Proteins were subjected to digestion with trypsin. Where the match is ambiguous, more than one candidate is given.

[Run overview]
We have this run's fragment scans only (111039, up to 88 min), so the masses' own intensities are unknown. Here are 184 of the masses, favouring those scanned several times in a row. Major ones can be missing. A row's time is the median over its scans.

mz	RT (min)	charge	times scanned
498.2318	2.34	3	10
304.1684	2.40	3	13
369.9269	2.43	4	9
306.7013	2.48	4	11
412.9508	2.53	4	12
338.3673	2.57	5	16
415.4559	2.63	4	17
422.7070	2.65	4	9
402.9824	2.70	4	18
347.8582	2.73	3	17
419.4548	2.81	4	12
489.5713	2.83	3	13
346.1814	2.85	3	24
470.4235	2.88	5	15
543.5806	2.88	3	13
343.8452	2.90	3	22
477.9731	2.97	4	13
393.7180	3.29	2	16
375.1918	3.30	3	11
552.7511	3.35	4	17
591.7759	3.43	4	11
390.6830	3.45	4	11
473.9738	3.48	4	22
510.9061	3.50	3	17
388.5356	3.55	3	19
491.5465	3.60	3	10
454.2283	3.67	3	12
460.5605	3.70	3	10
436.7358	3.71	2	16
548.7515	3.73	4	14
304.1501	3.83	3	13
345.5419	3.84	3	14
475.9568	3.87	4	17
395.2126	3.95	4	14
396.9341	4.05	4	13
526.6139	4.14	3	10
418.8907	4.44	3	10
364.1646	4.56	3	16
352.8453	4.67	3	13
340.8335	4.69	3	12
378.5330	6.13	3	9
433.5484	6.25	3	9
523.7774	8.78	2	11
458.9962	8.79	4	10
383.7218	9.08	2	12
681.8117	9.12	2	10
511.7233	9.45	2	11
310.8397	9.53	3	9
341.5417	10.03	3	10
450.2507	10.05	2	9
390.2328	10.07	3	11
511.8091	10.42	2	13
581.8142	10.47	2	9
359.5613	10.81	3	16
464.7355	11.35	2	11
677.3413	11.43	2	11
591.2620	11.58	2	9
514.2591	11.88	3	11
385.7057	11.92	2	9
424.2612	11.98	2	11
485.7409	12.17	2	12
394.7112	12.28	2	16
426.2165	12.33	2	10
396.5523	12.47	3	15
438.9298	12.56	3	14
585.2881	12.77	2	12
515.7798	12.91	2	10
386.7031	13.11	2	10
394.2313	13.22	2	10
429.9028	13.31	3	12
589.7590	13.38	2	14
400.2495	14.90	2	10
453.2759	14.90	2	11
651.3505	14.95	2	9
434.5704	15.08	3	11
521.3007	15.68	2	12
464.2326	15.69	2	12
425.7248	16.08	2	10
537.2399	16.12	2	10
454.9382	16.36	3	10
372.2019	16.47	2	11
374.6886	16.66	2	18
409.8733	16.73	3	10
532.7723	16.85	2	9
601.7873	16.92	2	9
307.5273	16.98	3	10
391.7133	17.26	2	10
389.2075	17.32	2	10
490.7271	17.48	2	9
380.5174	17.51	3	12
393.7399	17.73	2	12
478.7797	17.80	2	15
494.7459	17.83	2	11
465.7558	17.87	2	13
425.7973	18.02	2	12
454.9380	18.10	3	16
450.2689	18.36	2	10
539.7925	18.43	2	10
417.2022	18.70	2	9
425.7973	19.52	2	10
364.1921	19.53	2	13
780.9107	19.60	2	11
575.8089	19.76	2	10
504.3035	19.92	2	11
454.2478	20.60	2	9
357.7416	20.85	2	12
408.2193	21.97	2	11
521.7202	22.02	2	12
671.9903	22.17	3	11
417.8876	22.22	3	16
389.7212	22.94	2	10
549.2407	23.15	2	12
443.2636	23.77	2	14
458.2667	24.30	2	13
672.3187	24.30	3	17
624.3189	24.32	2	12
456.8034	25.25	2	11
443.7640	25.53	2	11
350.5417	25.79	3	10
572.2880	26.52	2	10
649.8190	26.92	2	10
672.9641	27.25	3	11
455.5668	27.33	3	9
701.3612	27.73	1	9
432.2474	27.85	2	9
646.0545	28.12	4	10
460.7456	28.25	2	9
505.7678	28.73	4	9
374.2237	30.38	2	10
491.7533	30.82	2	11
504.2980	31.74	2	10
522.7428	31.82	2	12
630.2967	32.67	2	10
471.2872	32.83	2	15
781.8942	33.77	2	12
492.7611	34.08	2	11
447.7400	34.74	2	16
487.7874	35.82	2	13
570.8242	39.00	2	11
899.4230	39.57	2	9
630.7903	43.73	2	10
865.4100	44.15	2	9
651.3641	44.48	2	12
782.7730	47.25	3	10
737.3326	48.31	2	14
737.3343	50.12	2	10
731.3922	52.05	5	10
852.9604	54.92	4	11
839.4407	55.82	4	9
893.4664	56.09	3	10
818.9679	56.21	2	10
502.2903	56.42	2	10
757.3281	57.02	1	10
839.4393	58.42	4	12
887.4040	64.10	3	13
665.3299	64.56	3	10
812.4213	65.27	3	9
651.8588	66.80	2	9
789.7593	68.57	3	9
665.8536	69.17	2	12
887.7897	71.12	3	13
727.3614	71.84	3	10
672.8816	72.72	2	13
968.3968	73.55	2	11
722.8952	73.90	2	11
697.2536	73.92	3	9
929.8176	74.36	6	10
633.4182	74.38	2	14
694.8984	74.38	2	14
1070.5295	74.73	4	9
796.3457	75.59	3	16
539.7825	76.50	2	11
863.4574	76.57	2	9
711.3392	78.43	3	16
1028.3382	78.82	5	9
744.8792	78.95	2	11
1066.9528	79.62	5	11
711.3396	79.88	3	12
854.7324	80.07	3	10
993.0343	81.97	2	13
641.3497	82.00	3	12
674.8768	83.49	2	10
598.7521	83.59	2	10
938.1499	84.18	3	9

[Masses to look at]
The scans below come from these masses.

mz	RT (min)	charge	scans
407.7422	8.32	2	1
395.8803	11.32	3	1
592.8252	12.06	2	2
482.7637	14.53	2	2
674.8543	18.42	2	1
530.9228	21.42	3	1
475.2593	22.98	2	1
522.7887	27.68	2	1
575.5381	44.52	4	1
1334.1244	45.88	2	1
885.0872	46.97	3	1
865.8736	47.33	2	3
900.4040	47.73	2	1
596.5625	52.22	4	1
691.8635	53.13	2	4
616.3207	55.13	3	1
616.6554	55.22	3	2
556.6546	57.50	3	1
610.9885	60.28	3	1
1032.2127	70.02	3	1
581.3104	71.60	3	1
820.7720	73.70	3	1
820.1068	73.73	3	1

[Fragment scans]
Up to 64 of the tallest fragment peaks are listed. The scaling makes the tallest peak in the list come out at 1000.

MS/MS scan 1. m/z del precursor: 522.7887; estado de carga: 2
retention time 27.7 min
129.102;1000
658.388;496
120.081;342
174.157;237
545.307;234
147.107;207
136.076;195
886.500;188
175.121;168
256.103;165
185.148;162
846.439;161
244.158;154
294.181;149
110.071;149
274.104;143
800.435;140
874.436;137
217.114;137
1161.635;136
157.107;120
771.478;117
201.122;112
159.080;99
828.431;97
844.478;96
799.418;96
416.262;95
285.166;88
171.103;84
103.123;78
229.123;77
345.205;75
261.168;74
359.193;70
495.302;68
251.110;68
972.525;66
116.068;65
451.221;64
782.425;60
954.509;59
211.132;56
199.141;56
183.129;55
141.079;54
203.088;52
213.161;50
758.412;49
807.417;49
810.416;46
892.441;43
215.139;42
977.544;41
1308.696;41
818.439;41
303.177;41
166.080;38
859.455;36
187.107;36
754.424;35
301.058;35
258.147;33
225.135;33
Proposed peptide: ASDILELQR [0.99]
Peak annotations:
129.102;1000 unknown
658.388;496 y5
120.081;342 unknown
174.157;237 unknown
545.307;234 y4
147.107;207 unknown
136.076;195 unknown
886.500;188 y7
175.121;168 y1
256.103;165 unknown
185.148;162 unknown
846.439;161 unknown
244.158;154 unknown
294.181;149 unknown
110.071;149 unknown
274.104;143 b3
800.435;140 unknown
874.436;137 unknown
217.114;137 unknown
1161.635;136 unknown
157.107;120 y1-H2O
771.478;117 y6
201.122;112 unknown
159.080;99 unknown
828.431;97 unknown
844.478;96 unknown
799.418;96 unknown
416.262;95 y3
285.166;88 y2-H2O
171.103;84 unknown
103.123;78 unknown
229.123;77 unknown
345.205;75 unknown
261.168;74 unknown
359.193;70 unknown
495.302;68 unknown
251.110;68 unknown
972.525;66 unknown
116.068;65 unknown
451.221;64 unknown
782.425;60 unknown
954.509;59 unknown
211.132;56 unknown
199.141;56 unknown
183.129;55 unknown
141.079;54 unknown
203.088;52 unknown
213.161;50 unknown
758.412;49 unknown
807.417;49 unknown
810.416;46 unknown
892.441;43 unknown
215.139;42 unknown
977.544;41 unknown
1308.696;41 unknown
818.439;41 unknown
303.177;41 y2
166.080;38 unknown
859.455;36 unknown
187.107;36 unknown
754.424;35 unknown
301.058;35 unknown
258.147;33 unknown
225.135;33 unknown

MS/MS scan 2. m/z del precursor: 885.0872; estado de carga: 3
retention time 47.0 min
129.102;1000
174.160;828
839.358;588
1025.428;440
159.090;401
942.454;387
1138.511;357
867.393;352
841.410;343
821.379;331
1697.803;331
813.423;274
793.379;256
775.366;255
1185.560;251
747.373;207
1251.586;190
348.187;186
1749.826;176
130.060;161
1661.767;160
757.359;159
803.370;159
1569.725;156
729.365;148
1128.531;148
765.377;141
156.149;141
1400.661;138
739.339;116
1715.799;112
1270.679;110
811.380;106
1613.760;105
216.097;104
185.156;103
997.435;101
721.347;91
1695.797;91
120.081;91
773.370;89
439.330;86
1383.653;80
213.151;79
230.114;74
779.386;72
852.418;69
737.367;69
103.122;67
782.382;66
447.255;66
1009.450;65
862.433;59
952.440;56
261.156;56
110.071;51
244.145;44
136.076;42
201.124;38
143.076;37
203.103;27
Proposed peptide: MAEHNANAWLINTGWTGSSYVSGGK at M+2 [0.90]
Peak annotations:
129.102;1000 y1-H2O
174.160;828 unknown
839.358;588 b8
1025.428;440 b9
159.090;401 immonium W
942.454;387 y10
1138.511;357 b10
867.393;352 unknown
841.410;343 y9
821.379;331 unknown
1697.803;331 unknown
813.423;274 unknown
793.379;256 unknown
775.366;255 unknown
1185.560;251 y12
747.373;207 unknown
1251.586;190 b11
348.187;186 y4
1749.826;176 unknown
130.060;161 unknown
1661.767;160 unknown
757.359;159 y15(2+)
803.370;159 unknown
1569.725;156 unknown
729.365;148 unknown
1128.531;148 y11
765.377;141 unknown
156.149;141 unknown
1400.661;138 y14
739.339;116 unknown
1715.799;112 unknown
1270.679;110 unknown
811.380;106 unknown
1613.760;105 unknown
216.097;104 unknown
185.156;103 unknown
997.435;101 a9
721.347;91 unknown
1695.797;91 unknown
120.081;91 unknown
773.370;89 unknown
439.330;86 unknown
1383.653;80 unknown
213.151;79 unknown
230.114;74 unknown
779.386;72 unknown
852.418;69 unknown
737.367;69 unknown
103.122;67 unknown
782.382;66 unknown
447.255;66 y5
1009.450;65 unknown
862.433;59 unknown
952.440;56 unknown
261.156;56 y3
110.071;51 immonium H
244.145;44 unknown
136.076;42 immonium Y
201.124;38 unknown
143.076;37 unknown
203.103;27 unknown

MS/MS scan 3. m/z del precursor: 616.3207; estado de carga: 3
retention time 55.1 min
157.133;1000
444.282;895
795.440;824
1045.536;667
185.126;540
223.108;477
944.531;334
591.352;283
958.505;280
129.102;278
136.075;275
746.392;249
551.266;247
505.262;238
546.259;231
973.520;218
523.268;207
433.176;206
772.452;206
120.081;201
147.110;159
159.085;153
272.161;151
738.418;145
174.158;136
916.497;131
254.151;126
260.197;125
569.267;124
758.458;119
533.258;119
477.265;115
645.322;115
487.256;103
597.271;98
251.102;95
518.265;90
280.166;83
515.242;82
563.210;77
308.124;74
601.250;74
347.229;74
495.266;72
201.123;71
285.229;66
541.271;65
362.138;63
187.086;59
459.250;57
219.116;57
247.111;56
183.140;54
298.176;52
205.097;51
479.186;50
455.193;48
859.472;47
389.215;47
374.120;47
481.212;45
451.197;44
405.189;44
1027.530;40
Proposed peptide: M(+15.99)VDAIVASAGGIEEDIIK [0.99]
Peak annotations:
157.133;1000 unknown
444.282;895 unknown
795.440;824 unknown
1045.536;667 unknown
185.126;540 unknown
223.108;477 unknown
944.531;334 unknown
591.352;283 unknown
958.505;280 unknown
129.102;278 y1-H2O
136.075;275 unknown
746.392;249 y6
551.266;247 unknown
505.262;238 unknown
546.259;231 b5
973.520;218 y9
523.268;207 unknown
433.176;206 b4
772.452;206 unknown
120.081;201 unknown
147.110;159 y1
159.085;153 unknown
272.161;151 unknown
738.418;145 unknown
174.158;136 unknown
916.497;131 y8
254.151;126 unknown
260.197;125 y2
569.267;124 unknown
758.458;119 unknown
533.258;119 unknown
477.265;115 unknown
645.322;115 b6
487.256;103 y9(2+)
597.271;98 unknown
251.102;95 unknown
518.265;90 a5
280.166;83 unknown
515.242;82 unknown
563.210;77 unknown
308.124;74 unknown
601.250;74 unknown
347.229;74 unknown
495.266;72 unknown
201.123;71 unknown
285.229;66 unknown
541.271;65 unknown
362.138;63 b3
187.086;59 unknown
459.250;57 unknown
219.116;57 a2
247.111;56 b2
183.140;54 unknown
298.176;52 unknown
205.097;51 unknown
479.186;50 unknown
455.193;48 unknown
859.472;47 y7
389.215;47 unknown
374.120;47 unknown
481.212;45 unknown
451.197;44 unknown
405.189;44 unknown
1027.530;40 y10-NH3

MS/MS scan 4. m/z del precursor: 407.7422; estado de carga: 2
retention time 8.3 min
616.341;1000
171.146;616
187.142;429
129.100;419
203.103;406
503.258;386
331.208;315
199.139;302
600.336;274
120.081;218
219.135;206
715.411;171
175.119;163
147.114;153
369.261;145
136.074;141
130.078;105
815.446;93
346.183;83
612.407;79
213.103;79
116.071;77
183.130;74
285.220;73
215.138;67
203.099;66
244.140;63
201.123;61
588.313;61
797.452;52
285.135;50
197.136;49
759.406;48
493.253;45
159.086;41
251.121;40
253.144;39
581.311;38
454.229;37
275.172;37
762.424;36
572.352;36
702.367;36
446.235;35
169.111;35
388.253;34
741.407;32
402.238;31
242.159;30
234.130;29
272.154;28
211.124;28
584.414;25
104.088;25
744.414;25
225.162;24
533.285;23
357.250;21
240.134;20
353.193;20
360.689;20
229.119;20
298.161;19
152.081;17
Proposed peptide: VVIGDGVR [0.99]
Peak annotations:
616.341;1000 y6
171.146;616 a2
187.142;429 unknown
129.100;419 unknown
203.103;406 unknown
503.258;386 y5
331.208;315 y3
199.139;302 unknown
600.336;274 unknown
120.081;218 unknown
219.135;206 unknown
715.411;171 y7
175.119;163 y1
147.114;153 unknown
369.261;145 unknown
136.074;141 unknown
130.078;105 unknown
815.446;93 unknown
346.183;83 unknown
612.407;79 unknown
213.103;79 unknown
116.071;77 unknown
183.130;74 unknown
285.220;73 unknown
215.138;67 unknown
203.099;66 unknown
244.140;63 unknown
201.123;61 unknown
588.313;61 unknown
797.452;52 unknown
285.135;50 unknown
197.136;49 unknown
759.406;48 unknown
493.253;45 unknown
159.086;41 unknown
251.121;40 unknown
253.144;39 unknown
581.311;38 unknown
454.229;37 unknown
275.172;37 unknown
762.424;36 unknown
572.352;36 unknown
702.367;36 unknown
446.235;35 y4
169.111;35 unknown
388.253;34 unknown
741.407;32 unknown
402.238;31 unknown
242.159;30 unknown
234.130;29 unknown
272.154;28 unknown
211.124;28 unknown
584.414;25 unknown
104.088;25 unknown
744.414;25 unknown
225.162;24 unknown
533.285;23 unknown
357.250;21 unknown
240.134;20 unknown
353.193;20 unknown
360.689;20 unknown
229.119;20 unknown
298.161;19 unknown
152.081;17 unknown

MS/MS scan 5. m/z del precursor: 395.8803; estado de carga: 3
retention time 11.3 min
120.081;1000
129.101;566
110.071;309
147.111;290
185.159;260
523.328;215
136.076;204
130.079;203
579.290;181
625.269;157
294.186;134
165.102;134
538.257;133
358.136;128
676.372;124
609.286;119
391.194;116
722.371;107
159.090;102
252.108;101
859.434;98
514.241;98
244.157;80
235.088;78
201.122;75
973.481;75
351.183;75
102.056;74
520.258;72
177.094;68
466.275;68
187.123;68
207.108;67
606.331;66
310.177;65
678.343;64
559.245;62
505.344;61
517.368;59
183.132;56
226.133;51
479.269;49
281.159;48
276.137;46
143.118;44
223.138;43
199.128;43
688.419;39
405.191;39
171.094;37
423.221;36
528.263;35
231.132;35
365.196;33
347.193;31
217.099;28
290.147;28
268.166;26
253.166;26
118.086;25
Proposed peptide: LVNHLAN(+0.98)EFK [0.99]
Peak annotations:
120.081;1000 immonium F
129.101;566 y1-H2O
110.071;309 immonium H
147.111;290 y1
185.159;260 unknown
523.328;215 unknown
136.076;204 unknown
130.079;203 unknown
579.290;181 unknown
625.269;157 unknown
294.186;134 y2
165.102;134 unknown
538.257;133 y4
358.136;128 unknown
676.372;124 unknown
609.286;119 y5
391.194;116 unknown
722.371;107 y6
159.090;102 unknown
252.108;101 unknown
859.434;98 y7
514.241;98 unknown
244.157;80 unknown
235.088;78 unknown
201.122;75 unknown
973.481;75 y8
351.183;75 unknown
102.056;74 immonium E
520.258;72 b9(2+)
177.094;68 unknown
466.275;68 unknown
187.123;68 unknown
207.108;67 unknown
606.331;66 unknown
310.177;65 b3-NH3
678.343;64 unknown
559.245;62 unknown
505.344;61 unknown
517.368;59 unknown
183.132;56 unknown
226.133;51 unknown
479.269;49 unknown
281.159;48 unknown
276.137;46 unknown
143.118;44 unknown
223.138;43 unknown
199.128;43 unknown
688.419;39 unknown
405.191;39 unknown
171.094;37 unknown
423.221;36 y3
528.263;35 y9-NH3(2+)
231.132;35 unknown
365.196;33 unknown
347.193;31 unknown
217.099;28 unknown
290.147;28 unknown
268.166;26 unknown
253.166;26 unknown
118.086;25 unknown

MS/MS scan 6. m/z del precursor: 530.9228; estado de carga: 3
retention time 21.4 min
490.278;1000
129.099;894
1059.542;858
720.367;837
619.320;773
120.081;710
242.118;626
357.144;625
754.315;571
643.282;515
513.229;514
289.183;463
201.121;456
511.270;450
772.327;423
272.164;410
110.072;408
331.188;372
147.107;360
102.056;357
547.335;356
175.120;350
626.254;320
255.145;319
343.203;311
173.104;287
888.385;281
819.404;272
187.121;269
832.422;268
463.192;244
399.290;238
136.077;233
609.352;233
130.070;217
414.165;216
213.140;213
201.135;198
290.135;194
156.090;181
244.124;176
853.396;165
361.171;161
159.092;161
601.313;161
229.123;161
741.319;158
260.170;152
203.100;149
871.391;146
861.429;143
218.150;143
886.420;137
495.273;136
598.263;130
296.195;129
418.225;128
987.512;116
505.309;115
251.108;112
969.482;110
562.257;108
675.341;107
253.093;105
Proposed peptide: EVDHYQVTEFAPR [0.99]
Peak annotations:
490.278;1000 y4
129.099;894 unknown
1059.542;858 unknown
720.367;837 y6
619.320;773 y5
120.081;710 immonium F
242.118;626 unknown
357.144;625 unknown
754.315;571 b6-H2O
643.282;515 unknown
513.229;514 unknown
289.183;463 unknown
201.121;456 a2
511.270;450 unknown
772.327;423 b6
272.164;410 unknown
110.072;408 immonium H
331.188;372 unknown
147.107;360 unknown
102.056;357 a1
547.335;356 unknown
175.120;350 y1
626.254;320 b5-H2O
255.145;319 y2-NH3
343.203;311 y3
173.104;287 unknown
888.385;281 unknown
819.404;272 unknown
187.121;269 unknown
832.422;268 unknown
463.192;244 b4-H2O
399.290;238 unknown
136.077;233 immonium Y
609.352;233 unknown
130.070;217 unknown
414.165;216 unknown
213.140;213 unknown
201.135;198 unknown
290.135;194 unknown
156.090;181 unknown
244.124;176 unknown
853.396;165 b7-H2O
361.171;161 unknown
159.092;161 unknown
601.313;161 y5-H2O
229.123;161 unknown
741.319;158 unknown
260.170;152 unknown
203.100;149 unknown
871.391;146 b7
861.429;143 unknown
218.150;143 unknown
886.420;137 unknown
495.273;136 unknown
598.263;130 unknown
296.195;129 unknown
418.225;128 unknown
987.512;116 unknown
505.309;115 unknown
251.108;112 unknown
969.482;110 unknown
562.257;108 unknown
675.341;107 unknown
253.093;105 unknown

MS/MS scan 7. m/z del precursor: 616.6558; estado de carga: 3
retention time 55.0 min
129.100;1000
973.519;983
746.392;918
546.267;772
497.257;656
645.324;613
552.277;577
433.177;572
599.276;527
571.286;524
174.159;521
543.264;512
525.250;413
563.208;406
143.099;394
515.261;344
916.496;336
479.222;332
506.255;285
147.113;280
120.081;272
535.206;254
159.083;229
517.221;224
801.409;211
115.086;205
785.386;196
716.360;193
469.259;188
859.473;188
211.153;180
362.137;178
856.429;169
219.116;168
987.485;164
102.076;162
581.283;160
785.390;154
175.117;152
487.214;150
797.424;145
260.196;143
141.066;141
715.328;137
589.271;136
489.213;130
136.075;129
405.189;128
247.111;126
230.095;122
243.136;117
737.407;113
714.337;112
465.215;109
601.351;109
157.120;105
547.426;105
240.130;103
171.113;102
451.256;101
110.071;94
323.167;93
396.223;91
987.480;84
Proposed peptide: M(+15.99)VDAIVASAGGIEEDIIK at M+1 [0.99]
Peak annotations:
129.100;1000 y1-H2O
973.519;983 y9
746.392;918 y6
546.267;772 unknown
497.257;656 unknown
645.324;613 b6
552.277;577 unknown
433.177;572 b4
599.276;527 unknown
571.286;524 unknown
174.159;521 unknown
543.264;512 unknown
525.250;413 unknown
563.208;406 unknown
143.099;394 unknown
515.261;344 unknown
916.496;336 y8
479.222;332 unknown
506.255;285 unknown
147.113;280 y1
120.081;272 unknown
535.206;254 unknown
159.083;229 unknown
517.221;224 unknown
801.409;211 unknown
115.086;205 unknown
785.386;196 b8-H2O
716.360;193 b7
469.259;188 unknown
859.473;188 y7
211.153;180 unknown
362.137;178 b3
856.429;169 b9-H2O
219.116;168 a2
987.485;164 unknown
102.076;162 unknown
581.283;160 unknown
785.390;154 unknown
175.117;152 unknown
487.214;150 unknown
797.424;145 unknown
260.196;143 y2
141.066;141 unknown
715.328;137 unknown
589.271;136 unknown
489.213;130 unknown
136.075;129 unknown
405.189;128 unknown
247.111;126 b2
230.095;122 unknown
243.136;117 unknown
737.407;113 unknown
714.337;112 unknown
465.215;109 unknown
601.351;109 unknown
157.120;105 unknown
547.426;105 unknown
240.130;103 unknown
171.113;102 unknown
451.256;101 unknown
110.071;94 unknown
323.167;93 unknown
396.223;91 unknown
987.480;84 unknown

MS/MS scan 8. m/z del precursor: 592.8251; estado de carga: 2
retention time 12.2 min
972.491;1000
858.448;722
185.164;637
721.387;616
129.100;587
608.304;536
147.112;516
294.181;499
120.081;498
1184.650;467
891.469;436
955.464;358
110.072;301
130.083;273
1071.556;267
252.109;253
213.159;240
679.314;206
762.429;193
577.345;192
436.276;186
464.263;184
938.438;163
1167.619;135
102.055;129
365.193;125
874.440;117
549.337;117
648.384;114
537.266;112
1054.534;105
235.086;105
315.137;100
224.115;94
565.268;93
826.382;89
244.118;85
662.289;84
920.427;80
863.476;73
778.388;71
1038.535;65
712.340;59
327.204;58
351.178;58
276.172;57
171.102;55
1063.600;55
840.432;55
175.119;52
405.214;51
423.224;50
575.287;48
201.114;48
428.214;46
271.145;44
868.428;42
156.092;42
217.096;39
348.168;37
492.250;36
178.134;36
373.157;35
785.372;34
Against scan 5, the neutral mass is about 0.98 Da lighter. Recurring here: that scan's y1, y2 and y3. Moved by the same mass: that scan's y4 to 537.27, y5 to 608.30, y6 to 721.39, y7 to 858.45, y8 to 972.49.
Proposed peptide: LVNHLANEFK [0.99]
Peak annotations:
972.491;1000 y8
858.448;722 y7
185.164;637 a2
721.387;616 y6
129.100;587 unknown
608.304;536 y5
147.112;516 y1
294.181;499 y2
120.081;498 immonium F
1184.650;467 p
891.469;436 b8
955.464;358 y8-NH3
110.072;301 immonium H
130.083;273 unknown
1071.556;267 y9
252.109;253 int(NH)
213.159;240 b2
679.314;206 unknown
762.429;193 b7
577.345;192 b5
436.276;186 unknown
464.263;184 b4
938.438;163 unknown
1167.619;135 unknown
102.055;129 immonium E
365.193;125 int(NHL)
874.440;117 b8-NH3
549.337;117 unknown
648.384;114 b6
537.266;112 y4
1054.534;105 y9-NH3
235.086;105 unknown
315.137;100 unknown
224.115;94 int(NH-CO)
565.268;93 unknown
826.382;89 unknown
244.118;85 unknown
662.289;84 unknown
920.427;80 unknown
863.476;73 a8
778.388;71 unknown
1038.535;65 b9
712.340;59 unknown
327.204;58 b3
351.178;58 int(VNH)
276.172;57 y2-H2O
171.102;55 unknown
1063.600;55 unknown
840.432;55 y7-H2O
175.119;52 unknown
405.214;51 y3-H2O
423.224;50 y3
575.287;48 unknown
201.114;48 unknown
428.214;46 int(LANE)
271.145;44 unknown
868.428;42 unknown
156.092;42 unknown
217.096;39 unknown
348.168;37 unknown
492.250;36 unknown
178.134;36 unknown
373.157;35 unknown
785.372;34 unknown

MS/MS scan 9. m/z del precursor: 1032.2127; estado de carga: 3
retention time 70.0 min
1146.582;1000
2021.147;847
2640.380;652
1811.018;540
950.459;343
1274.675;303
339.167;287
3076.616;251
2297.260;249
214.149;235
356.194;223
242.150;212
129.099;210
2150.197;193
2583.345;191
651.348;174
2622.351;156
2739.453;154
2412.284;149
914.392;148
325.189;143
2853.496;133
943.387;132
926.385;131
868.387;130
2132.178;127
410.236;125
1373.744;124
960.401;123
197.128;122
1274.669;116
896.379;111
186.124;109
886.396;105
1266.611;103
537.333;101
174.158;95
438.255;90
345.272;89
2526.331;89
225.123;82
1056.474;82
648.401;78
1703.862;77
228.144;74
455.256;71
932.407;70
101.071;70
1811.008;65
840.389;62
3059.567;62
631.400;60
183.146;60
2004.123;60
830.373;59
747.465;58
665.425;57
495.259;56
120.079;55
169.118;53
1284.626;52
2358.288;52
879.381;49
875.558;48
Proposed peptide: QLNVGGNDFEPLPLNLVKPVPSDFEISR [0.99]
Peak annotations:
1146.582;1000 y10
2021.147;847 y18
2640.380;652 y24
1811.018;540 unknown
950.459;343 y8
1274.675;303 y11
339.167;287 b3-NH3
3076.616;251 unknown
2297.260;249 y20
214.149;235 unknown
356.194;223 b3
242.150;212 b2
129.099;210 unknown
2150.197;193 y19
2583.345;191 y23
651.348;174 y5
2622.351;156 y24-H2O
2739.453;154 y25
2412.284;149 y21
914.392;148 unknown
325.189;143 int(PLN)
2853.496;133 y26
943.387;132 unknown
926.385;131 unknown
868.387;130 unknown
2132.178;127 y19-H2O
410.236;125 unknown
1373.744;124 y12
960.401;123 unknown
197.128;122 int(PV)
1274.669;116 unknown
896.379;111 unknown
186.124;109 unknown
886.396;105 unknown
1266.611;103 b12-H2O
537.333;101 unknown
174.158;95 unknown
438.255;90 unknown
345.272;89 unknown
2526.331;89 y22
225.123;82 b2-NH3
1056.474;82 b10-H2O
648.401;78 unknown
1703.862;77 unknown
228.144;74 unknown
455.256;71 unknown
932.407;70 unknown
101.071;70 a1
1811.008;65 y16
840.389;62 unknown
3059.567;62 unknown
631.400;60 unknown
183.146;60 unknown
2004.123;60 y18-NH3
830.373;59 unknown
747.465;58 unknown
665.425;57 unknown
495.259;56 b5-NH3
120.079;55 immonium F
169.118;53 unknown
1284.626;52 b12
2358.288;52 unknown
879.381;49 unknown
875.558;48 unknown

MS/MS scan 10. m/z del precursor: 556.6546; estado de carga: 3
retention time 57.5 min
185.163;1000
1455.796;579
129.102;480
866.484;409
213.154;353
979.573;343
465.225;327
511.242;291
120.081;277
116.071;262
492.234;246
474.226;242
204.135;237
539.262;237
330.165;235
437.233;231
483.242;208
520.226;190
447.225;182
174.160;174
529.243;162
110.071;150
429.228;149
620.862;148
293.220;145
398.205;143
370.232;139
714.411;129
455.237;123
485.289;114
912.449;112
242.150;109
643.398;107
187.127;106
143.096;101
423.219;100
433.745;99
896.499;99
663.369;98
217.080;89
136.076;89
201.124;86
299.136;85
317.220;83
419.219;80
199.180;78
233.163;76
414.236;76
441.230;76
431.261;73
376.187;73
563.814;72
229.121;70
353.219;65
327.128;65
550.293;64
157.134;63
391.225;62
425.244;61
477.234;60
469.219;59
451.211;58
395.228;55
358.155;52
Proposed peptide: VLTDLFLHNAINLGK [0.99]
Peak annotations:
185.163;1000 a2
1455.796;579 y13
129.102;480 y1-H2O
866.484;409 y8
213.154;353 unknown
979.573;343 y9
465.225;327 unknown
511.242;291 unknown
120.081;277 immonium F
116.071;262 unknown
492.234;246 unknown
474.226;242 unknown
204.135;237 y2
539.262;237 unknown
330.165;235 int(LTD)
437.233;231 unknown
483.242;208 unknown
520.226;190 unknown
447.225;182 unknown
174.160;174 unknown
529.243;162 unknown
110.071;150 immonium H
429.228;149 unknown
620.862;148 unknown
293.220;145 unknown
398.205;143 unknown
370.232;139 unknown
714.411;129 unknown
455.237;123 unknown
485.289;114 unknown
912.449;112 unknown
242.150;109 unknown
643.398;107 unknown
187.127;106 unknown
143.096;101 unknown
423.219;100 unknown
433.745;99 y8(2+)
896.499;99 unknown
663.369;98 unknown
217.080;89 unknown
136.076;89 unknown
201.124;86 unknown
299.136;85 unknown
317.220;83 y3
419.219;80 unknown
199.180;78 unknown
233.163;76 unknown
414.236;76 y4-NH3
441.230;76 unknown
431.261;73 y4
376.187;73 int(DLF)
563.814;72 unknown
229.121;70 unknown
353.219;65 unknown
327.128;65 unknown
550.293;64 unknown
157.134;63 unknown
391.225;62 unknown
425.244;61 unknown
477.234;60 int(TDLF)
469.219;59 unknown
451.211;58 unknown
395.228;55 unknown
358.155;52 unknown

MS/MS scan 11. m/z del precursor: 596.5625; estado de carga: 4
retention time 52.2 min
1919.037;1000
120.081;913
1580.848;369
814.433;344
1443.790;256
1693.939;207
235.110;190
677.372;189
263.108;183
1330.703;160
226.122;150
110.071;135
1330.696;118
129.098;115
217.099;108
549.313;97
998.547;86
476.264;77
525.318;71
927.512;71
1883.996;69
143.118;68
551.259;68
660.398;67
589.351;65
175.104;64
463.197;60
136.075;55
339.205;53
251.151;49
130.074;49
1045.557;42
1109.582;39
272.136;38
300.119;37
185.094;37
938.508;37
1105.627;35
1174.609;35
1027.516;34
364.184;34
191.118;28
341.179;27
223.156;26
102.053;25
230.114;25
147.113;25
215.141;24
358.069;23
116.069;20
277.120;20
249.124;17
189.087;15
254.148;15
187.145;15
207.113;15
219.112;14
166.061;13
Proposed peptide: FDTTPQLHLGFQALHQFQVR [0.99]
Peak annotations:
1919.037;1000 y16
120.081;913 immonium F
1580.848;369 y13
814.433;344 y6
1443.790;256 y12
1693.939;207 y14
235.110;190 a2
677.372;189 y5
263.108;183 unknown
1330.703;160 y11
226.122;150 unknown
110.071;135 immonium H
1330.696;118 unknown
129.098;115 unknown
217.099;108 unknown
549.313;97 y4
998.547;86 y8
476.264;77 int(PQLH)
525.318;71 unknown
927.512;71 y7
1883.996;69 unknown
143.118;68 unknown
551.259;68 unknown
660.398;67 unknown
589.351;65 unknown
175.104;64 unknown
463.197;60 unknown
136.075;55 unknown
339.205;53 int(PQL)
251.151;49 int(LH)
130.074;49 unknown
1045.557;42 unknown
1109.582;39 y9-NH3
272.136;38 unknown
300.119;37 unknown
185.094;37 unknown
938.508;37 unknown
1105.627;35 unknown
1174.609;35 unknown
1027.516;34 unknown
364.184;34 unknown
191.118;28 unknown
341.179;27 unknown
223.156;26 int(LH-CO)
102.053;25 unknown
230.114;25 unknown
147.113;25 unknown
215.141;24 unknown
358.069;23 unknown
116.069;20 unknown
277.120;20 unknown
249.124;17 unknown
189.087;15 unknown
254.148;15 unknown
187.145;15 unknown
207.113;15 unknown
219.112;14 unknown
166.061;13 unknown

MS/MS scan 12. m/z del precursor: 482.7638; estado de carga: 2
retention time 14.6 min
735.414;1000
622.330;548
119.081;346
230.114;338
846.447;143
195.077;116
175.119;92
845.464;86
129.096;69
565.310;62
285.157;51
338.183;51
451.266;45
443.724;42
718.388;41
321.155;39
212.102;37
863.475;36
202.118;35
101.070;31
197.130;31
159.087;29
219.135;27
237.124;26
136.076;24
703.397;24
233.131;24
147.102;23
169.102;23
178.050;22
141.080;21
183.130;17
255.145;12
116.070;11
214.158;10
Proposed peptide: TQLGNLYR [0.99]
Peak annotations:
735.414;1000 y6
622.330;548 y5
119.081;346 unknown
230.114;338 b2
846.447;143 y7-NH3
195.077;116 unknown
175.119;92 y1
845.464;86 unknown
129.096;69 unknown
565.310;62 y4
285.157;51 int(LGN)
338.183;51 y2
451.266;45 y3
443.724;42 unknown
718.388;41 y6-NH3
321.155;39 y2-NH3
212.102;37 b2-H2O
863.475;36 y7
202.118;35 a2
101.070;31 immonium Q
197.130;31 unknown
159.087;29 unknown
219.135;27 unknown
237.124;26 unknown
136.076;24 immonium Y
703.397;24 unknown
233.131;24 unknown
147.102;23 unknown
169.102;23 unknown
178.050;22 unknown
141.080;21 unknown
183.130;17 unknown
255.145;12 unknown
116.070;11 unknown
214.158;10 unknown

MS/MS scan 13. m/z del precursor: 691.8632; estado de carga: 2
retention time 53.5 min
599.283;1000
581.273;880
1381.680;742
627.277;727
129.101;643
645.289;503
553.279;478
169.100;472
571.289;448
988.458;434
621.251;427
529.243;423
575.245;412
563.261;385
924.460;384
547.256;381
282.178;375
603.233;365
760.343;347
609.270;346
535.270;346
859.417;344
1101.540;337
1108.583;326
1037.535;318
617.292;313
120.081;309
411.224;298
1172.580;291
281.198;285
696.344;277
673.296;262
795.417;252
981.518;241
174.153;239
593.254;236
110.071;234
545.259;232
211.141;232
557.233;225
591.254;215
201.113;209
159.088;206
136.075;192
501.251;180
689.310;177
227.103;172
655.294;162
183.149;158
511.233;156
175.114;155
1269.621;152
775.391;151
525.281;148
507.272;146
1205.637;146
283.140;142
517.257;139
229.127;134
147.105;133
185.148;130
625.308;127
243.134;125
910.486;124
Proposed peptide: IPALEVAGM(+15.99)YFR [0.99]
Peak annotations:
599.283;1000 unknown
581.273;880 unknown
1381.680;742 unknown
627.277;727 unknown
129.101;643 unknown
645.289;503 unknown
553.279;478 unknown
169.100;472 unknown
571.289;448 unknown
988.458;434 y8
621.251;427 unknown
529.243;423 unknown
575.245;412 unknown
563.261;385 unknown
924.460;384 y8-CH4SO
547.256;381 unknown
282.178;375 b3
603.233;365 unknown
760.343;347 y6
609.270;346 unknown
535.270;346 unknown
859.417;344 y7
1101.540;337 y9
1108.583;326 y10-CH4SO
1037.535;318 y9-CH4SO
617.292;313 unknown
120.081;309 immonium F
411.224;298 unknown
1172.580;291 y10
281.198;285 unknown
696.344;277 y6-CH4SO
673.296;262 unknown
795.417;252 y7-CH4SO
981.518;241 unknown
174.153;239 unknown
593.254;236 unknown
110.071;234 unknown
545.259;232 unknown
211.141;232 b2
557.233;225 unknown
591.254;215 unknown
201.113;209 unknown
159.088;206 unknown
136.075;192 immonium Y
501.251;180 unknown
689.310;177 y5
227.103;172 unknown
655.294;162 unknown
183.149;158 a2
511.233;156 unknown
175.114;155 unknown
1269.621;152 y11
775.391;151 unknown
525.281;148 unknown
507.272;146 unknown
1205.637;146 y11-CH4SO
283.140;142 unknown
517.257;139 unknown
229.127;134 unknown
147.105;133 unknown
185.148;130 unknown
625.308;127 y5-CH4SO
243.134;125 unknown
910.486;124 unknown

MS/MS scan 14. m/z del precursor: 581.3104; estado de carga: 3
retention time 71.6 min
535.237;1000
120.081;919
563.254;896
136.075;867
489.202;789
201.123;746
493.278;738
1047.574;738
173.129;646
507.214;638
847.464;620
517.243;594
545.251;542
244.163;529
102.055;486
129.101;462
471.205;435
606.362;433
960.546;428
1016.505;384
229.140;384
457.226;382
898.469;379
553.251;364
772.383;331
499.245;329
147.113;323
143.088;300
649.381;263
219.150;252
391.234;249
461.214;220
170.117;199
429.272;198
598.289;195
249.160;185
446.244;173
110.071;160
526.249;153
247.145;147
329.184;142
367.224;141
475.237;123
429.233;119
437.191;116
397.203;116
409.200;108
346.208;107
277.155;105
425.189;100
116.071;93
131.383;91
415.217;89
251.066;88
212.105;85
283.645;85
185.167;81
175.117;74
Proposed peptide: FVAQIDAVEYIFQAK [0.99]
Peak annotations:
535.237;1000 unknown
120.081;919 immonium F
563.254;896 unknown
136.075;867 immonium Y
489.202;789 unknown
201.123;746 y2-NH3
493.278;738 y4
1047.574;738 unknown
173.129;646 unknown
507.214;638 unknown
847.464;620 unknown
517.243;594 unknown
545.251;542 unknown
244.163;529 unknown
102.055;486 immonium E
129.101;462 y1-H2O
471.205;435 unknown
606.362;433 y5
960.546;428 unknown
1016.505;384 unknown
229.140;384 unknown
457.226;382 unknown
898.469;379 y7
553.251;364 unknown
772.383;331 unknown
499.245;329 unknown
147.113;323 y1
143.088;300 unknown
649.381;263 unknown
219.150;252 a2
391.234;249 unknown
461.214;220 unknown
170.117;199 unknown
429.272;198 unknown
598.289;195 unknown
249.160;185 unknown
446.244;173 b4
110.071;160 unknown
526.249;153 unknown
247.145;147 b2
329.184;142 y3-NH3
367.224;141 unknown
475.237;123 unknown
429.233;119 unknown
437.191;116 unknown
397.203;116 unknown
409.200;108 unknown
346.208;107 y3
277.155;105 unknown
425.189;100 unknown
116.071;93 unknown
131.383;91 unknown
415.217;89 unknown
251.066;88 unknown
212.105;85 unknown
283.645;85 unknown
185.167;81 unknown
175.117;74 unknown
Likely also present: ISIDDLLFPK/2 at m/z 580.83, with y3 at 391.23, b4 at 429.23, y8 at 960.55, y9 at 1047.57

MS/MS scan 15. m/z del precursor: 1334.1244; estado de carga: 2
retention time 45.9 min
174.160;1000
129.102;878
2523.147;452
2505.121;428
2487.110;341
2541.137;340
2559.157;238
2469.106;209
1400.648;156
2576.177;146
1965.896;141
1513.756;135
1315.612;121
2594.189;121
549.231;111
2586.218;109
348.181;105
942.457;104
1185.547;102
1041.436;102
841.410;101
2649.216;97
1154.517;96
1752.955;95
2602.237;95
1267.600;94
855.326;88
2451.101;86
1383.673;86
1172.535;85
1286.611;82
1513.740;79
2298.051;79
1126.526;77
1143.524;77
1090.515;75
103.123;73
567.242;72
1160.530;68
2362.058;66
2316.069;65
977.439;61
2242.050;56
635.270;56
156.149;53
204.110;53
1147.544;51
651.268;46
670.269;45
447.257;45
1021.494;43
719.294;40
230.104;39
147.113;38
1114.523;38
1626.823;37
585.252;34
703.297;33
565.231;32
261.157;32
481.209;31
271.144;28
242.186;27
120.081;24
Proposed peptide: M(+15.99)AEHNANAWLINTGWTGSSYVSGGK [0.90]
Peak annotations:
174.160;1000 unknown
129.102;878 y1-H2O
2523.147;452 unknown
2505.121;428 unknown
2487.110;341 unknown
2541.137;340 unknown
2559.157;238 unknown
2469.106;209 unknown
1400.648;156 y14
2576.177;146 unknown
1965.896;141 unknown
1513.756;135 unknown
1315.612;121 unknown
2594.189;121 unknown
549.231;111 unknown
2586.218;109 unknown
348.181;105 unknown
942.457;104 y10
1185.547;102 y12
1041.436;102 b9
841.410;101 y9
2649.216;97 unknown
1154.517;96 b10
1752.955;95 unknown
2602.237;95 unknown
1267.600;94 b11
855.326;88 unknown
2451.101;86 unknown
1383.673;86 unknown
1172.535;85 unknown
1286.611;82 y13
1513.740;79 y15
2298.051;79 unknown
1126.526;77 unknown
1143.524;77 unknown
1090.515;75 b10-CH4SO
103.123;73 unknown
567.242;72 unknown
1160.530;68 b21(2+)
2362.058;66 unknown
2316.069;65 unknown
977.439;61 b18-NH3(2+)
2242.050;56 unknown
635.270;56 unknown
156.149;53 unknown
204.110;53 unknown
1147.544;51 unknown
651.268;46 unknown
670.269;45 b6
447.257;45 y5
1021.494;43 unknown
719.294;40 unknown
230.104;39 unknown
147.113;38 y1
1114.523;38 unknown
1626.823;37 y16
585.252;34 unknown
703.297;33 unknown
565.231;32 unknown
261.157;32 y3
481.209;31 unknown
271.144;28 unknown
242.186;27 unknown
120.081;24 unknown

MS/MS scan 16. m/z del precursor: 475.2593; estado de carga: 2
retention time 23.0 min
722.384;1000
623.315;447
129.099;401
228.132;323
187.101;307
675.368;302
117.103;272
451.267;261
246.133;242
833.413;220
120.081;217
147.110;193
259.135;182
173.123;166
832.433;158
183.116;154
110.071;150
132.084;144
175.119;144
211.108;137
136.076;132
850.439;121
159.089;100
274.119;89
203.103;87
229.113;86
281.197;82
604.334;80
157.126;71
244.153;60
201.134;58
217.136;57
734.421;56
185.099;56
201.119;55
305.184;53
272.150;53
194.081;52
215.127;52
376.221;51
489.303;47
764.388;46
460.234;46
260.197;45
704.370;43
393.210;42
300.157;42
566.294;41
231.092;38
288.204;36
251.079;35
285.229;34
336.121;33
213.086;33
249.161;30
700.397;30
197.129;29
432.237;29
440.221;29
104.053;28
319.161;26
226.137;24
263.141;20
Proposed peptide: VQVGDYLR [0.99]
Peak annotations:
722.384;1000 y6
623.315;447 y5
129.099;401 unknown
228.132;323 b2
187.101;307 unknown
675.368;302 unknown
117.103;272 unknown
451.267;261 y3
246.133;242 unknown
833.413;220 y7-NH3
120.081;217 unknown
147.110;193 unknown
259.135;182 unknown
173.123;166 unknown
832.433;158 y7-H2O
183.116;154 unknown
110.071;150 unknown
132.084;144 unknown
175.119;144 y1
211.108;137 b2-NH3
136.076;132 immonium Y
850.439;121 y7
159.089;100 unknown
274.119;89 unknown
203.103;87 unknown
229.113;86 unknown
281.197;82 unknown
604.334;80 unknown
157.126;71 unknown
244.153;60 unknown
201.134;58 unknown
217.136;57 unknown
734.421;56 unknown
185.099;56 unknown
201.119;55 unknown
305.184;53 unknown
272.150;53 unknown
194.081;52 unknown
215.127;52 unknown
376.221;51 unknown
489.303;47 unknown
764.388;46 unknown
460.234;46 unknown
260.197;45 unknown
704.370;43 y6-H2O
393.210;42 unknown
300.157;42 unknown
566.294;41 y4
231.092;38 unknown
288.204;36 y2
251.079;35 unknown
285.229;34 unknown
336.121;33 int(GDY)
213.086;33 unknown
249.161;30 unknown
700.397;30 unknown
197.129;29 unknown
432.237;29 unknown
440.221;29 unknown
104.053;28 unknown
319.161;26 unknown
226.137;24 unknown
263.141;20 unknown
Likely also present: SWADIASAK/2 at m/z 474.74, with b2 at 274.12, y3 at 305.18, y4 at 376.22, y5 at 489.30, y6 at 604.33, y7 at 675.37

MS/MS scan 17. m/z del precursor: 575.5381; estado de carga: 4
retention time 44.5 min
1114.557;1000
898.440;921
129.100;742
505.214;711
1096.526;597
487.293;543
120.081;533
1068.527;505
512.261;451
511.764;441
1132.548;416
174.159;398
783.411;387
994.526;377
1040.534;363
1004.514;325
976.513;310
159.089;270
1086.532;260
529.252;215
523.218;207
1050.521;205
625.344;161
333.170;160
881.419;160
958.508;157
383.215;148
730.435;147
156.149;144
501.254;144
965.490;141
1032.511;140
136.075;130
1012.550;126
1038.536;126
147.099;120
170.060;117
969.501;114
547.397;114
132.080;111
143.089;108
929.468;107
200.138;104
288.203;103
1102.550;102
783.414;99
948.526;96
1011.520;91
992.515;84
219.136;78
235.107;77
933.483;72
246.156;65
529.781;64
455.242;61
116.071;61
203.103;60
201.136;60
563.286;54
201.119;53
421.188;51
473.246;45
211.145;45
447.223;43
Proposed peptide: WTRPLEDFGANLDGTLEHAR at M+1 [0.99]
Peak annotations:
1114.557;1000 unknown
898.440;921 b7
129.100;742 unknown
505.214;711 unknown
1096.526;597 unknown
487.293;543 unknown
120.081;533 immonium F
1068.527;505 unknown
512.261;451 y4
511.764;441 unknown
1132.548;416 unknown
174.159;398 unknown
783.411;387 y7
994.526;377 unknown
1040.534;363 unknown
1004.514;325 unknown
976.513;310 unknown
159.089;270 immonium W
1086.532;260 unknown
529.252;215 unknown
523.218;207 unknown
1050.521;205 unknown
625.344;161 y5
333.170;160 unknown
881.419;160 b7-NH3
958.508;157 unknown
383.215;148 y3
730.435;147 unknown
156.149;144 unknown
501.254;144 unknown
965.490;141 unknown
1032.511;140 unknown
136.075;130 unknown
1012.550;126 unknown
1038.536;126 unknown
147.099;120 unknown
170.060;117 unknown
969.501;114 unknown
547.397;114 unknown
132.080;111 unknown
143.089;108 unknown
929.468;107 unknown
200.138;104 unknown
288.203;103 unknown
1102.550;102 unknown
783.414;99 b6
948.526;96 unknown
1011.520;91 y9
992.515;84 unknown
219.136;78 unknown
235.107;77 unknown
933.483;72 unknown
246.156;65 y2
529.781;64 unknown
455.242;61 unknown
116.071;61 unknown
203.103;60 unknown
201.136;60 unknown
563.286;54 y10(2+)
201.119;53 unknown
421.188;51 unknown
473.246;45 unknown
211.145;45 unknown
447.223;43 unknown

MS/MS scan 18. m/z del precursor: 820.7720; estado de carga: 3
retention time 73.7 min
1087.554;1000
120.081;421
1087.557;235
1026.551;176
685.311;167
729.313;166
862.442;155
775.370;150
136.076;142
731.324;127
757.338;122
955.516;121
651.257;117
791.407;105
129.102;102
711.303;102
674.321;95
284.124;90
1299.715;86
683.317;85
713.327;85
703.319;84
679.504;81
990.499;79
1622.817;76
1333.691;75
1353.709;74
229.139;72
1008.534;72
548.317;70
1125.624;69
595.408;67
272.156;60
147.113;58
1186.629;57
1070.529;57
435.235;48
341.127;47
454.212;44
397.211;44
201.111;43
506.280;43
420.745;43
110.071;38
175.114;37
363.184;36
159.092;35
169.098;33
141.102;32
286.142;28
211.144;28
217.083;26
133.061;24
Proposed peptide: QLLESLGVDAVFVPQAQDIYPR at M+2 [0.90]
Peak annotations:
1087.554;1000 y9
120.081;421 immonium F
1087.557;235 unknown
1026.551;176 b10
685.311;167 unknown
729.313;166 unknown
862.442;155 y7
775.370;150 unknown
136.076;142 immonium Y
731.324;127 unknown
757.338;122 unknown
955.516;121 b9
651.257;117 unknown
791.407;105 y6
129.102;102 unknown
711.303;102 unknown
674.321;95 unknown
284.124;90 unknown
1299.715;86 unknown
683.317;85 unknown
713.327;85 unknown
703.319;84 unknown
679.504;81 unknown
990.499;79 y8
1622.817;76 unknown
1333.691;75 y11
1353.709;74 unknown
229.139;72 unknown
1008.534;72 b10-H2O
548.317;70 y4
1125.624;69 b11
595.408;67 unknown
272.156;60 unknown
147.113;58 unknown
1186.629;57 y10
1070.529;57 y9-NH3
435.235;48 y3
341.127;47 unknown
454.212;44 unknown
397.211;44 unknown
201.111;43 unknown
506.280;43 unknown
420.745;43 unknown
110.071;38 unknown
175.114;37 unknown
363.184;36 unknown
159.092;35 unknown
169.098;33 unknown
141.102;32 unknown
286.142;28 int(VDA)
211.144;28 unknown
217.083;26 int(ES)
133.061;24 unknown

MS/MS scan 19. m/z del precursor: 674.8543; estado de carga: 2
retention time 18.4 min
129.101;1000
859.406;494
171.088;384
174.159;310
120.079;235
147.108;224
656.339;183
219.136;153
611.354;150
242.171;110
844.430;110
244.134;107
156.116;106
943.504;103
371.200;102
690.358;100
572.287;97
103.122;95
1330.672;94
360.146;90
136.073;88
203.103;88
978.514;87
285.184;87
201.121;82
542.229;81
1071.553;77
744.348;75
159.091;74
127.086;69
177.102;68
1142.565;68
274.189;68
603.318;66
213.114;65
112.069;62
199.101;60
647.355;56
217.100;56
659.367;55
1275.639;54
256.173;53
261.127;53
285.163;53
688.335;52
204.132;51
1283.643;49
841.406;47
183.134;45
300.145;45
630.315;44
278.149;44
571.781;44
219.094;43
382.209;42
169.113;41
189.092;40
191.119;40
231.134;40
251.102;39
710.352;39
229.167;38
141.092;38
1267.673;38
Proposed peptide: VRN(+0.98)ATFPGVQMK [0.45]
Peak annotations:
129.101;1000 y1-H2O
859.406;494 unknown
171.088;384 unknown
174.159;310 unknown
120.079;235 immonium F
147.108;224 unknown
656.339;183 unknown
219.136;153 unknown
611.354;150 unknown
242.171;110 unknown
844.430;110 b8
244.134;107 unknown
156.116;106 unknown
943.504;103 b9
371.200;102 b3
690.358;100 b6
572.287;97 unknown
103.122;95 unknown
1330.672;94 unknown
360.146;90 unknown
136.073;88 unknown
203.103;88 unknown
978.514;87 y9
285.184;87 unknown
201.121;82 unknown
542.229;81 unknown
1071.553;77 b10
744.348;75 unknown
159.091;74 unknown
127.086;69 unknown
177.102;68 unknown
1142.565;68 unknown
274.189;68 unknown
603.318;66 unknown
213.114;65 unknown
112.069;62 unknown
199.101;60 unknown
647.355;56 unknown
217.100;56 unknown
659.367;55 y6
1275.639;54 unknown
256.173;53 b2
261.127;53 y2-NH3
285.163;53 unknown
688.335;52 unknown
204.132;51 unknown
1283.643;49 unknown
841.406;47 unknown
183.134;45 unknown
300.145;45 unknown
630.315;44 unknown
278.149;44 y2
571.781;44 unknown
219.094;43 unknown
382.209;42 unknown
169.113;41 unknown
189.092;40 unknown
191.119;40 unknown
231.134;40 unknown
251.102;39 unknown
710.352;39 unknown
229.167;38 unknown
141.092;38 unknown
1267.673;38 unknown

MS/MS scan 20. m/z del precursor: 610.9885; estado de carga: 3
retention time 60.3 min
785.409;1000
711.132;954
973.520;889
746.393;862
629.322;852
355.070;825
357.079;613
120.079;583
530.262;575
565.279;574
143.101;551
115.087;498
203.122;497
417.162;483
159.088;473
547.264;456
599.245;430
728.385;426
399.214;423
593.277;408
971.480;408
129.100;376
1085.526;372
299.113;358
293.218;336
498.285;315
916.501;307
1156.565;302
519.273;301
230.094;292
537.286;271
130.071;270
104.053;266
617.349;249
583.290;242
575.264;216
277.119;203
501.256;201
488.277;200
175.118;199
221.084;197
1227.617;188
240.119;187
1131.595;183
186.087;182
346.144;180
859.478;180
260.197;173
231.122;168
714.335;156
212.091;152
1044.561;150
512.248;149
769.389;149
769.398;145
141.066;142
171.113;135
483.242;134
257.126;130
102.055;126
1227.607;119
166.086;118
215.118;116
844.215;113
Relative to scan 3, this peptide measures about 16.00 Da lighter. Shared peaks include that scan's y2, y6, y7, y8 and y9. Moved by the same mass: that scan's b3 to 346.14, b5 to 530.26, b6 to 629.32.
Proposed peptide: MVDAIVASAGGIEEDIIK [0.99]
Peak annotations:
785.409;1000 unknown
711.132;954 unknown
973.520;889 y9
746.393;862 y6
629.322;852 b6
355.070;825 unknown
357.079;613 unknown
120.079;583 unknown
530.262;575 b5
565.279;574 unknown
143.101;551 unknown
115.087;498 unknown
203.122;497 a2
417.162;483 unknown
159.088;473 unknown
547.264;456 unknown
599.245;430 unknown
728.385;426 y6-H2O
399.214;423 unknown
593.277;408 unknown
971.480;408 unknown
129.100;376 unknown
1085.526;372 unknown
299.113;358 unknown
293.218;336 unknown
498.285;315 unknown
916.501;307 y8
1156.565;302 unknown
519.273;301 unknown
230.094;292 unknown
537.286;271 unknown
130.071;270 unknown
104.053;266 immonium M
617.349;249 y5
583.290;242 unknown
575.264;216 unknown
277.119;203 unknown
501.256;201 unknown
488.277;200 unknown
175.118;199 unknown
221.084;197 unknown
1227.617;188 unknown
240.119;187 unknown
1131.595;183 y11
186.087;182 int(AGG)
346.144;180 b3
859.478;180 y7
260.197;173 y2
231.122;168 unknown
714.335;156 unknown
212.091;152 unknown
1044.561;150 y10
512.248;149 b5-H2O
769.389;149 b8-H2O
769.398;145 unknown
141.066;142 unknown
171.113;135 unknown
483.242;134 unknown
257.126;130 unknown
102.055;126 immonium E
1227.607;119 unknown
166.086;118 unknown
215.118;116 unknown
844.215;113 unknown
Likely also present: AANDSFAANWGVMVSHR/3 at m/z 611.62, with y1 at 175.12, b3 at 257.13, y7 at 785.41, y9 at 1085.53, y10 at 1156.57, y11 at 1227.61

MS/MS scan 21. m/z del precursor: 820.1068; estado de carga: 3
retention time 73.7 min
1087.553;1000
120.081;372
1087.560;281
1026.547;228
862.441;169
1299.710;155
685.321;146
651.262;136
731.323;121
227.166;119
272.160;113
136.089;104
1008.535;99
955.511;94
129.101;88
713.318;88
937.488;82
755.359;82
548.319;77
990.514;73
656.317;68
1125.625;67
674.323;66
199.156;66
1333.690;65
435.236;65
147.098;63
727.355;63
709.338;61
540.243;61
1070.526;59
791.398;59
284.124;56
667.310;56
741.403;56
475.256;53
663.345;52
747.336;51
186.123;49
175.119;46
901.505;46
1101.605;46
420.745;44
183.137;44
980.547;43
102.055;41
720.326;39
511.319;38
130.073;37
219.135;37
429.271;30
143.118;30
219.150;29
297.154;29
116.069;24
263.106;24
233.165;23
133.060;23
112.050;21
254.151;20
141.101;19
Proposed peptide: QLLESLGVDAVFVPQAQDIYPR [0.99]
Peak annotations:
1087.553;1000 y9
120.081;372 immonium F
1087.560;281 unknown
1026.547;228 b10
862.441;169 y7
1299.710;155 unknown
685.321;146 unknown
651.262;136 unknown
731.323;121 unknown
227.166;119 unknown
272.160;113 unknown
136.089;104 unknown
1008.535;99 b10-H2O
955.511;94 b9
129.101;88 unknown
713.318;88 unknown
937.488;82 unknown
755.359;82 unknown
548.319;77 y4
990.514;73 unknown
656.317;68 unknown
1125.625;67 b11
674.323;66 unknown
199.156;66 unknown
1333.690;65 y11
435.236;65 y3
147.098;63 unknown
727.355;63 unknown
709.338;61 unknown
540.243;61 int(PQAQD)
1070.526;59 y9-NH3
791.398;59 y6
284.124;56 unknown
667.310;56 unknown
741.403;56 unknown
475.256;53 unknown
663.345;52 y5
747.336;51 unknown
186.123;49 unknown
175.119;46 y1
901.505;46 unknown
1101.605;46 unknown
420.745;44 unknown
183.137;44 unknown
980.547;43 unknown
102.055;41 immonium E
720.326;39 unknown
511.319;38 unknown
130.073;37 unknown
219.135;37 unknown
429.271;30 unknown
143.118;30 unknown
219.150;29 unknown
297.154;29 int(PQA)
116.069;24 unknown
263.106;24 unknown
233.165;23 unknown
133.060;23 unknown
112.050;21 unknown
254.151;20 unknown
141.101;19 unknown

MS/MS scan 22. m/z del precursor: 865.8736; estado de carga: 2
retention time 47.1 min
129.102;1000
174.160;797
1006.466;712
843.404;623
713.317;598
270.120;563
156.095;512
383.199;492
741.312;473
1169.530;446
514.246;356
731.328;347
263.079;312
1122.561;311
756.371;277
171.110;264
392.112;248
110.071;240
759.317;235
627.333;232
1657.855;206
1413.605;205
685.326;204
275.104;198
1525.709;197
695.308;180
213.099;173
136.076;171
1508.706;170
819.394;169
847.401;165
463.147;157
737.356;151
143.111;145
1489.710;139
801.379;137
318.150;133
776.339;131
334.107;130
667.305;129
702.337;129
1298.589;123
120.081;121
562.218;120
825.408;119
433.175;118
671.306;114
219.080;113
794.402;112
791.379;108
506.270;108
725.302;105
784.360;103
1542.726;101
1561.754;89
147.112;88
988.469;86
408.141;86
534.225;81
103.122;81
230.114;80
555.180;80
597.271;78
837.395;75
Proposed peptide: VAM(+15.99)DEYYSELMLGGH [0.99]
Peak annotations:
129.102;1000 unknown
174.160;797 unknown
1006.466;712 y9
843.404;623 y8
713.317;598 unknown
270.120;563 y3
156.095;512 unknown
383.199;492 y4
741.312;473 unknown
1169.530;446 y10
514.246;356 y5
731.328;347 unknown
263.079;312 unknown
1122.561;311 unknown
756.371;277 y7
171.110;264 b2
392.112;248 int(M(+15.99)DE)
110.071;240 immonium H
759.317;235 unknown
627.333;232 y6
1657.855;206 unknown
1413.605;205 y12
685.326;204 unknown
275.104;198 unknown
1525.709;197 unknown
695.308;180 unknown
213.099;173 y2
136.076;171 immonium Y
1508.706;170 unknown
819.394;169 unknown
847.401;165 unknown
463.147;157 int(AM(+15.99)DE)
737.356;151 unknown
143.111;145 unknown
1489.710;139 unknown
801.379;137 unknown
318.150;133 b3
776.339;131 unknown
334.107;130 int(AM(+15.99)D)
667.305;129 unknown
702.337;129 unknown
1298.589;123 y11
120.081;121 unknown
562.218;120 b5
825.408;119 y8-H2O
433.175;118 b4
671.306;114 unknown
219.080;113 unknown
794.402;112 unknown
791.379;108 unknown
506.270;108 unknown
725.302;105 unknown
784.360;103 unknown
1542.726;101 unknown
1561.754;89 unknown
147.112;88 unknown
988.469;86 y9-H2O
408.141;86 int(DEY)
534.225;81 a5
103.122;81 unknown
230.114;80 unknown
555.180;80 int(M(+15.99)DEY)
597.271;78 unknown
837.395;75 unknown

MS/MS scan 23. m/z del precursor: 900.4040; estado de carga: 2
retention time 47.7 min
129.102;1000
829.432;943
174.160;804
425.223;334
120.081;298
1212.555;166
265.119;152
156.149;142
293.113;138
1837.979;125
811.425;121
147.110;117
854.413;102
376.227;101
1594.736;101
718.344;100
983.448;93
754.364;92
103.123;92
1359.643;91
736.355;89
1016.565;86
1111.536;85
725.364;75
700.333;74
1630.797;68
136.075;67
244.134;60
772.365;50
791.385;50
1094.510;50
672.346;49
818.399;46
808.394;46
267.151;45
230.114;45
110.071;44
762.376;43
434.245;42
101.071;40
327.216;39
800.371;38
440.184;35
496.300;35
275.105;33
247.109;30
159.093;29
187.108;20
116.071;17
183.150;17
Proposed peptide: EYFFTQEEYQTWK at M+1 [0.99]
Peak annotations:
129.102;1000 y1-H2O
829.432;943 unknown
174.160;804 unknown
425.223;334 unknown
120.081;298 immonium F
1212.555;166 y9
265.119;152 a2
156.149;142 unknown
293.113;138 b2
1837.979;125 unknown
811.425;121 unknown
147.110;117 y1
854.413;102 y6
376.227;101 unknown
1594.736;101 unknown
718.344;100 unknown
983.448;93 y7
754.364;92 unknown
103.123;92 unknown
1359.643;91 y10
736.355;89 unknown
1016.565;86 unknown
1111.536;85 unknown
725.364;75 y5
700.333;74 unknown
1630.797;68 unknown
136.075;67 immonium Y
244.134;60 unknown
772.365;50 unknown
791.385;50 unknown
1094.510;50 unknown
672.346;49 unknown
818.399;46 unknown
808.394;46 unknown
267.151;45 unknown
230.114;45 unknown
110.071;44 unknown
762.376;43 unknown
434.245;42 y3
101.071;40 immonium Q
327.216;39 unknown
800.371;38 unknown
440.184;35 b3
496.300;35 unknown
275.105;33 b2-H2O
247.109;30 unknown
159.093;29 immonium W
187.108;20 unknown
116.071;17 unknown
183.150;17 unknown

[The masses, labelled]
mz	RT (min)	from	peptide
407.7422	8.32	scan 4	VVIGDGVR
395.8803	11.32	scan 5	LVNHLAN(+0.98)EFK
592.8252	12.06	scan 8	LVNHLANEFK
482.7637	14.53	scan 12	TQLGNLYR
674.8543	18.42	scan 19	VRN(+0.98)ATFPGVQMK (only a guess)
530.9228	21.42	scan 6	EVDHYQVTEFAPR
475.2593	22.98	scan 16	VQVGDYLR
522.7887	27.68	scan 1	ASDILELQR
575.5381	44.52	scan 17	WTRPLEDFGANLDGTLEHAR at M+1
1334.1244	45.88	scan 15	M(+15.99)AEHNANAWLINTGWTGSSYVSGGK
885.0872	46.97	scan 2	MAEHNANAWLINTGWTGSSYVSGGK at M+2
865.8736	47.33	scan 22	VAM(+15.99)DEYYSELMLGGH
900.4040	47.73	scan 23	EYFFTQEEYQTWK at M+1
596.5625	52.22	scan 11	FDTTPQLHLGFQALHQFQVR
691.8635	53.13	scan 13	IPALEVAGM(+15.99)YFR
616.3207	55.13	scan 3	M(+15.99)VDAIVASAGGIEEDIIK
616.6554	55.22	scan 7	M(+15.99)VDAIVASAGGIEEDIIK at M+1
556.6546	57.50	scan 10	VLTDLFLHNAINLGK
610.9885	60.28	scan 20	MVDAIVASAGGIEEDIIK
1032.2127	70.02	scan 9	QLNVGGNDFEPLPLNLVKPVPSDFEISR
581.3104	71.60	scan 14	FVAQIDAVEYIFQAK
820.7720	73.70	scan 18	QLLESLGVDAVFVPQAQDIYPR at M+2
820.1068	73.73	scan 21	QLLESLGVDAVFVPQAQDIYPR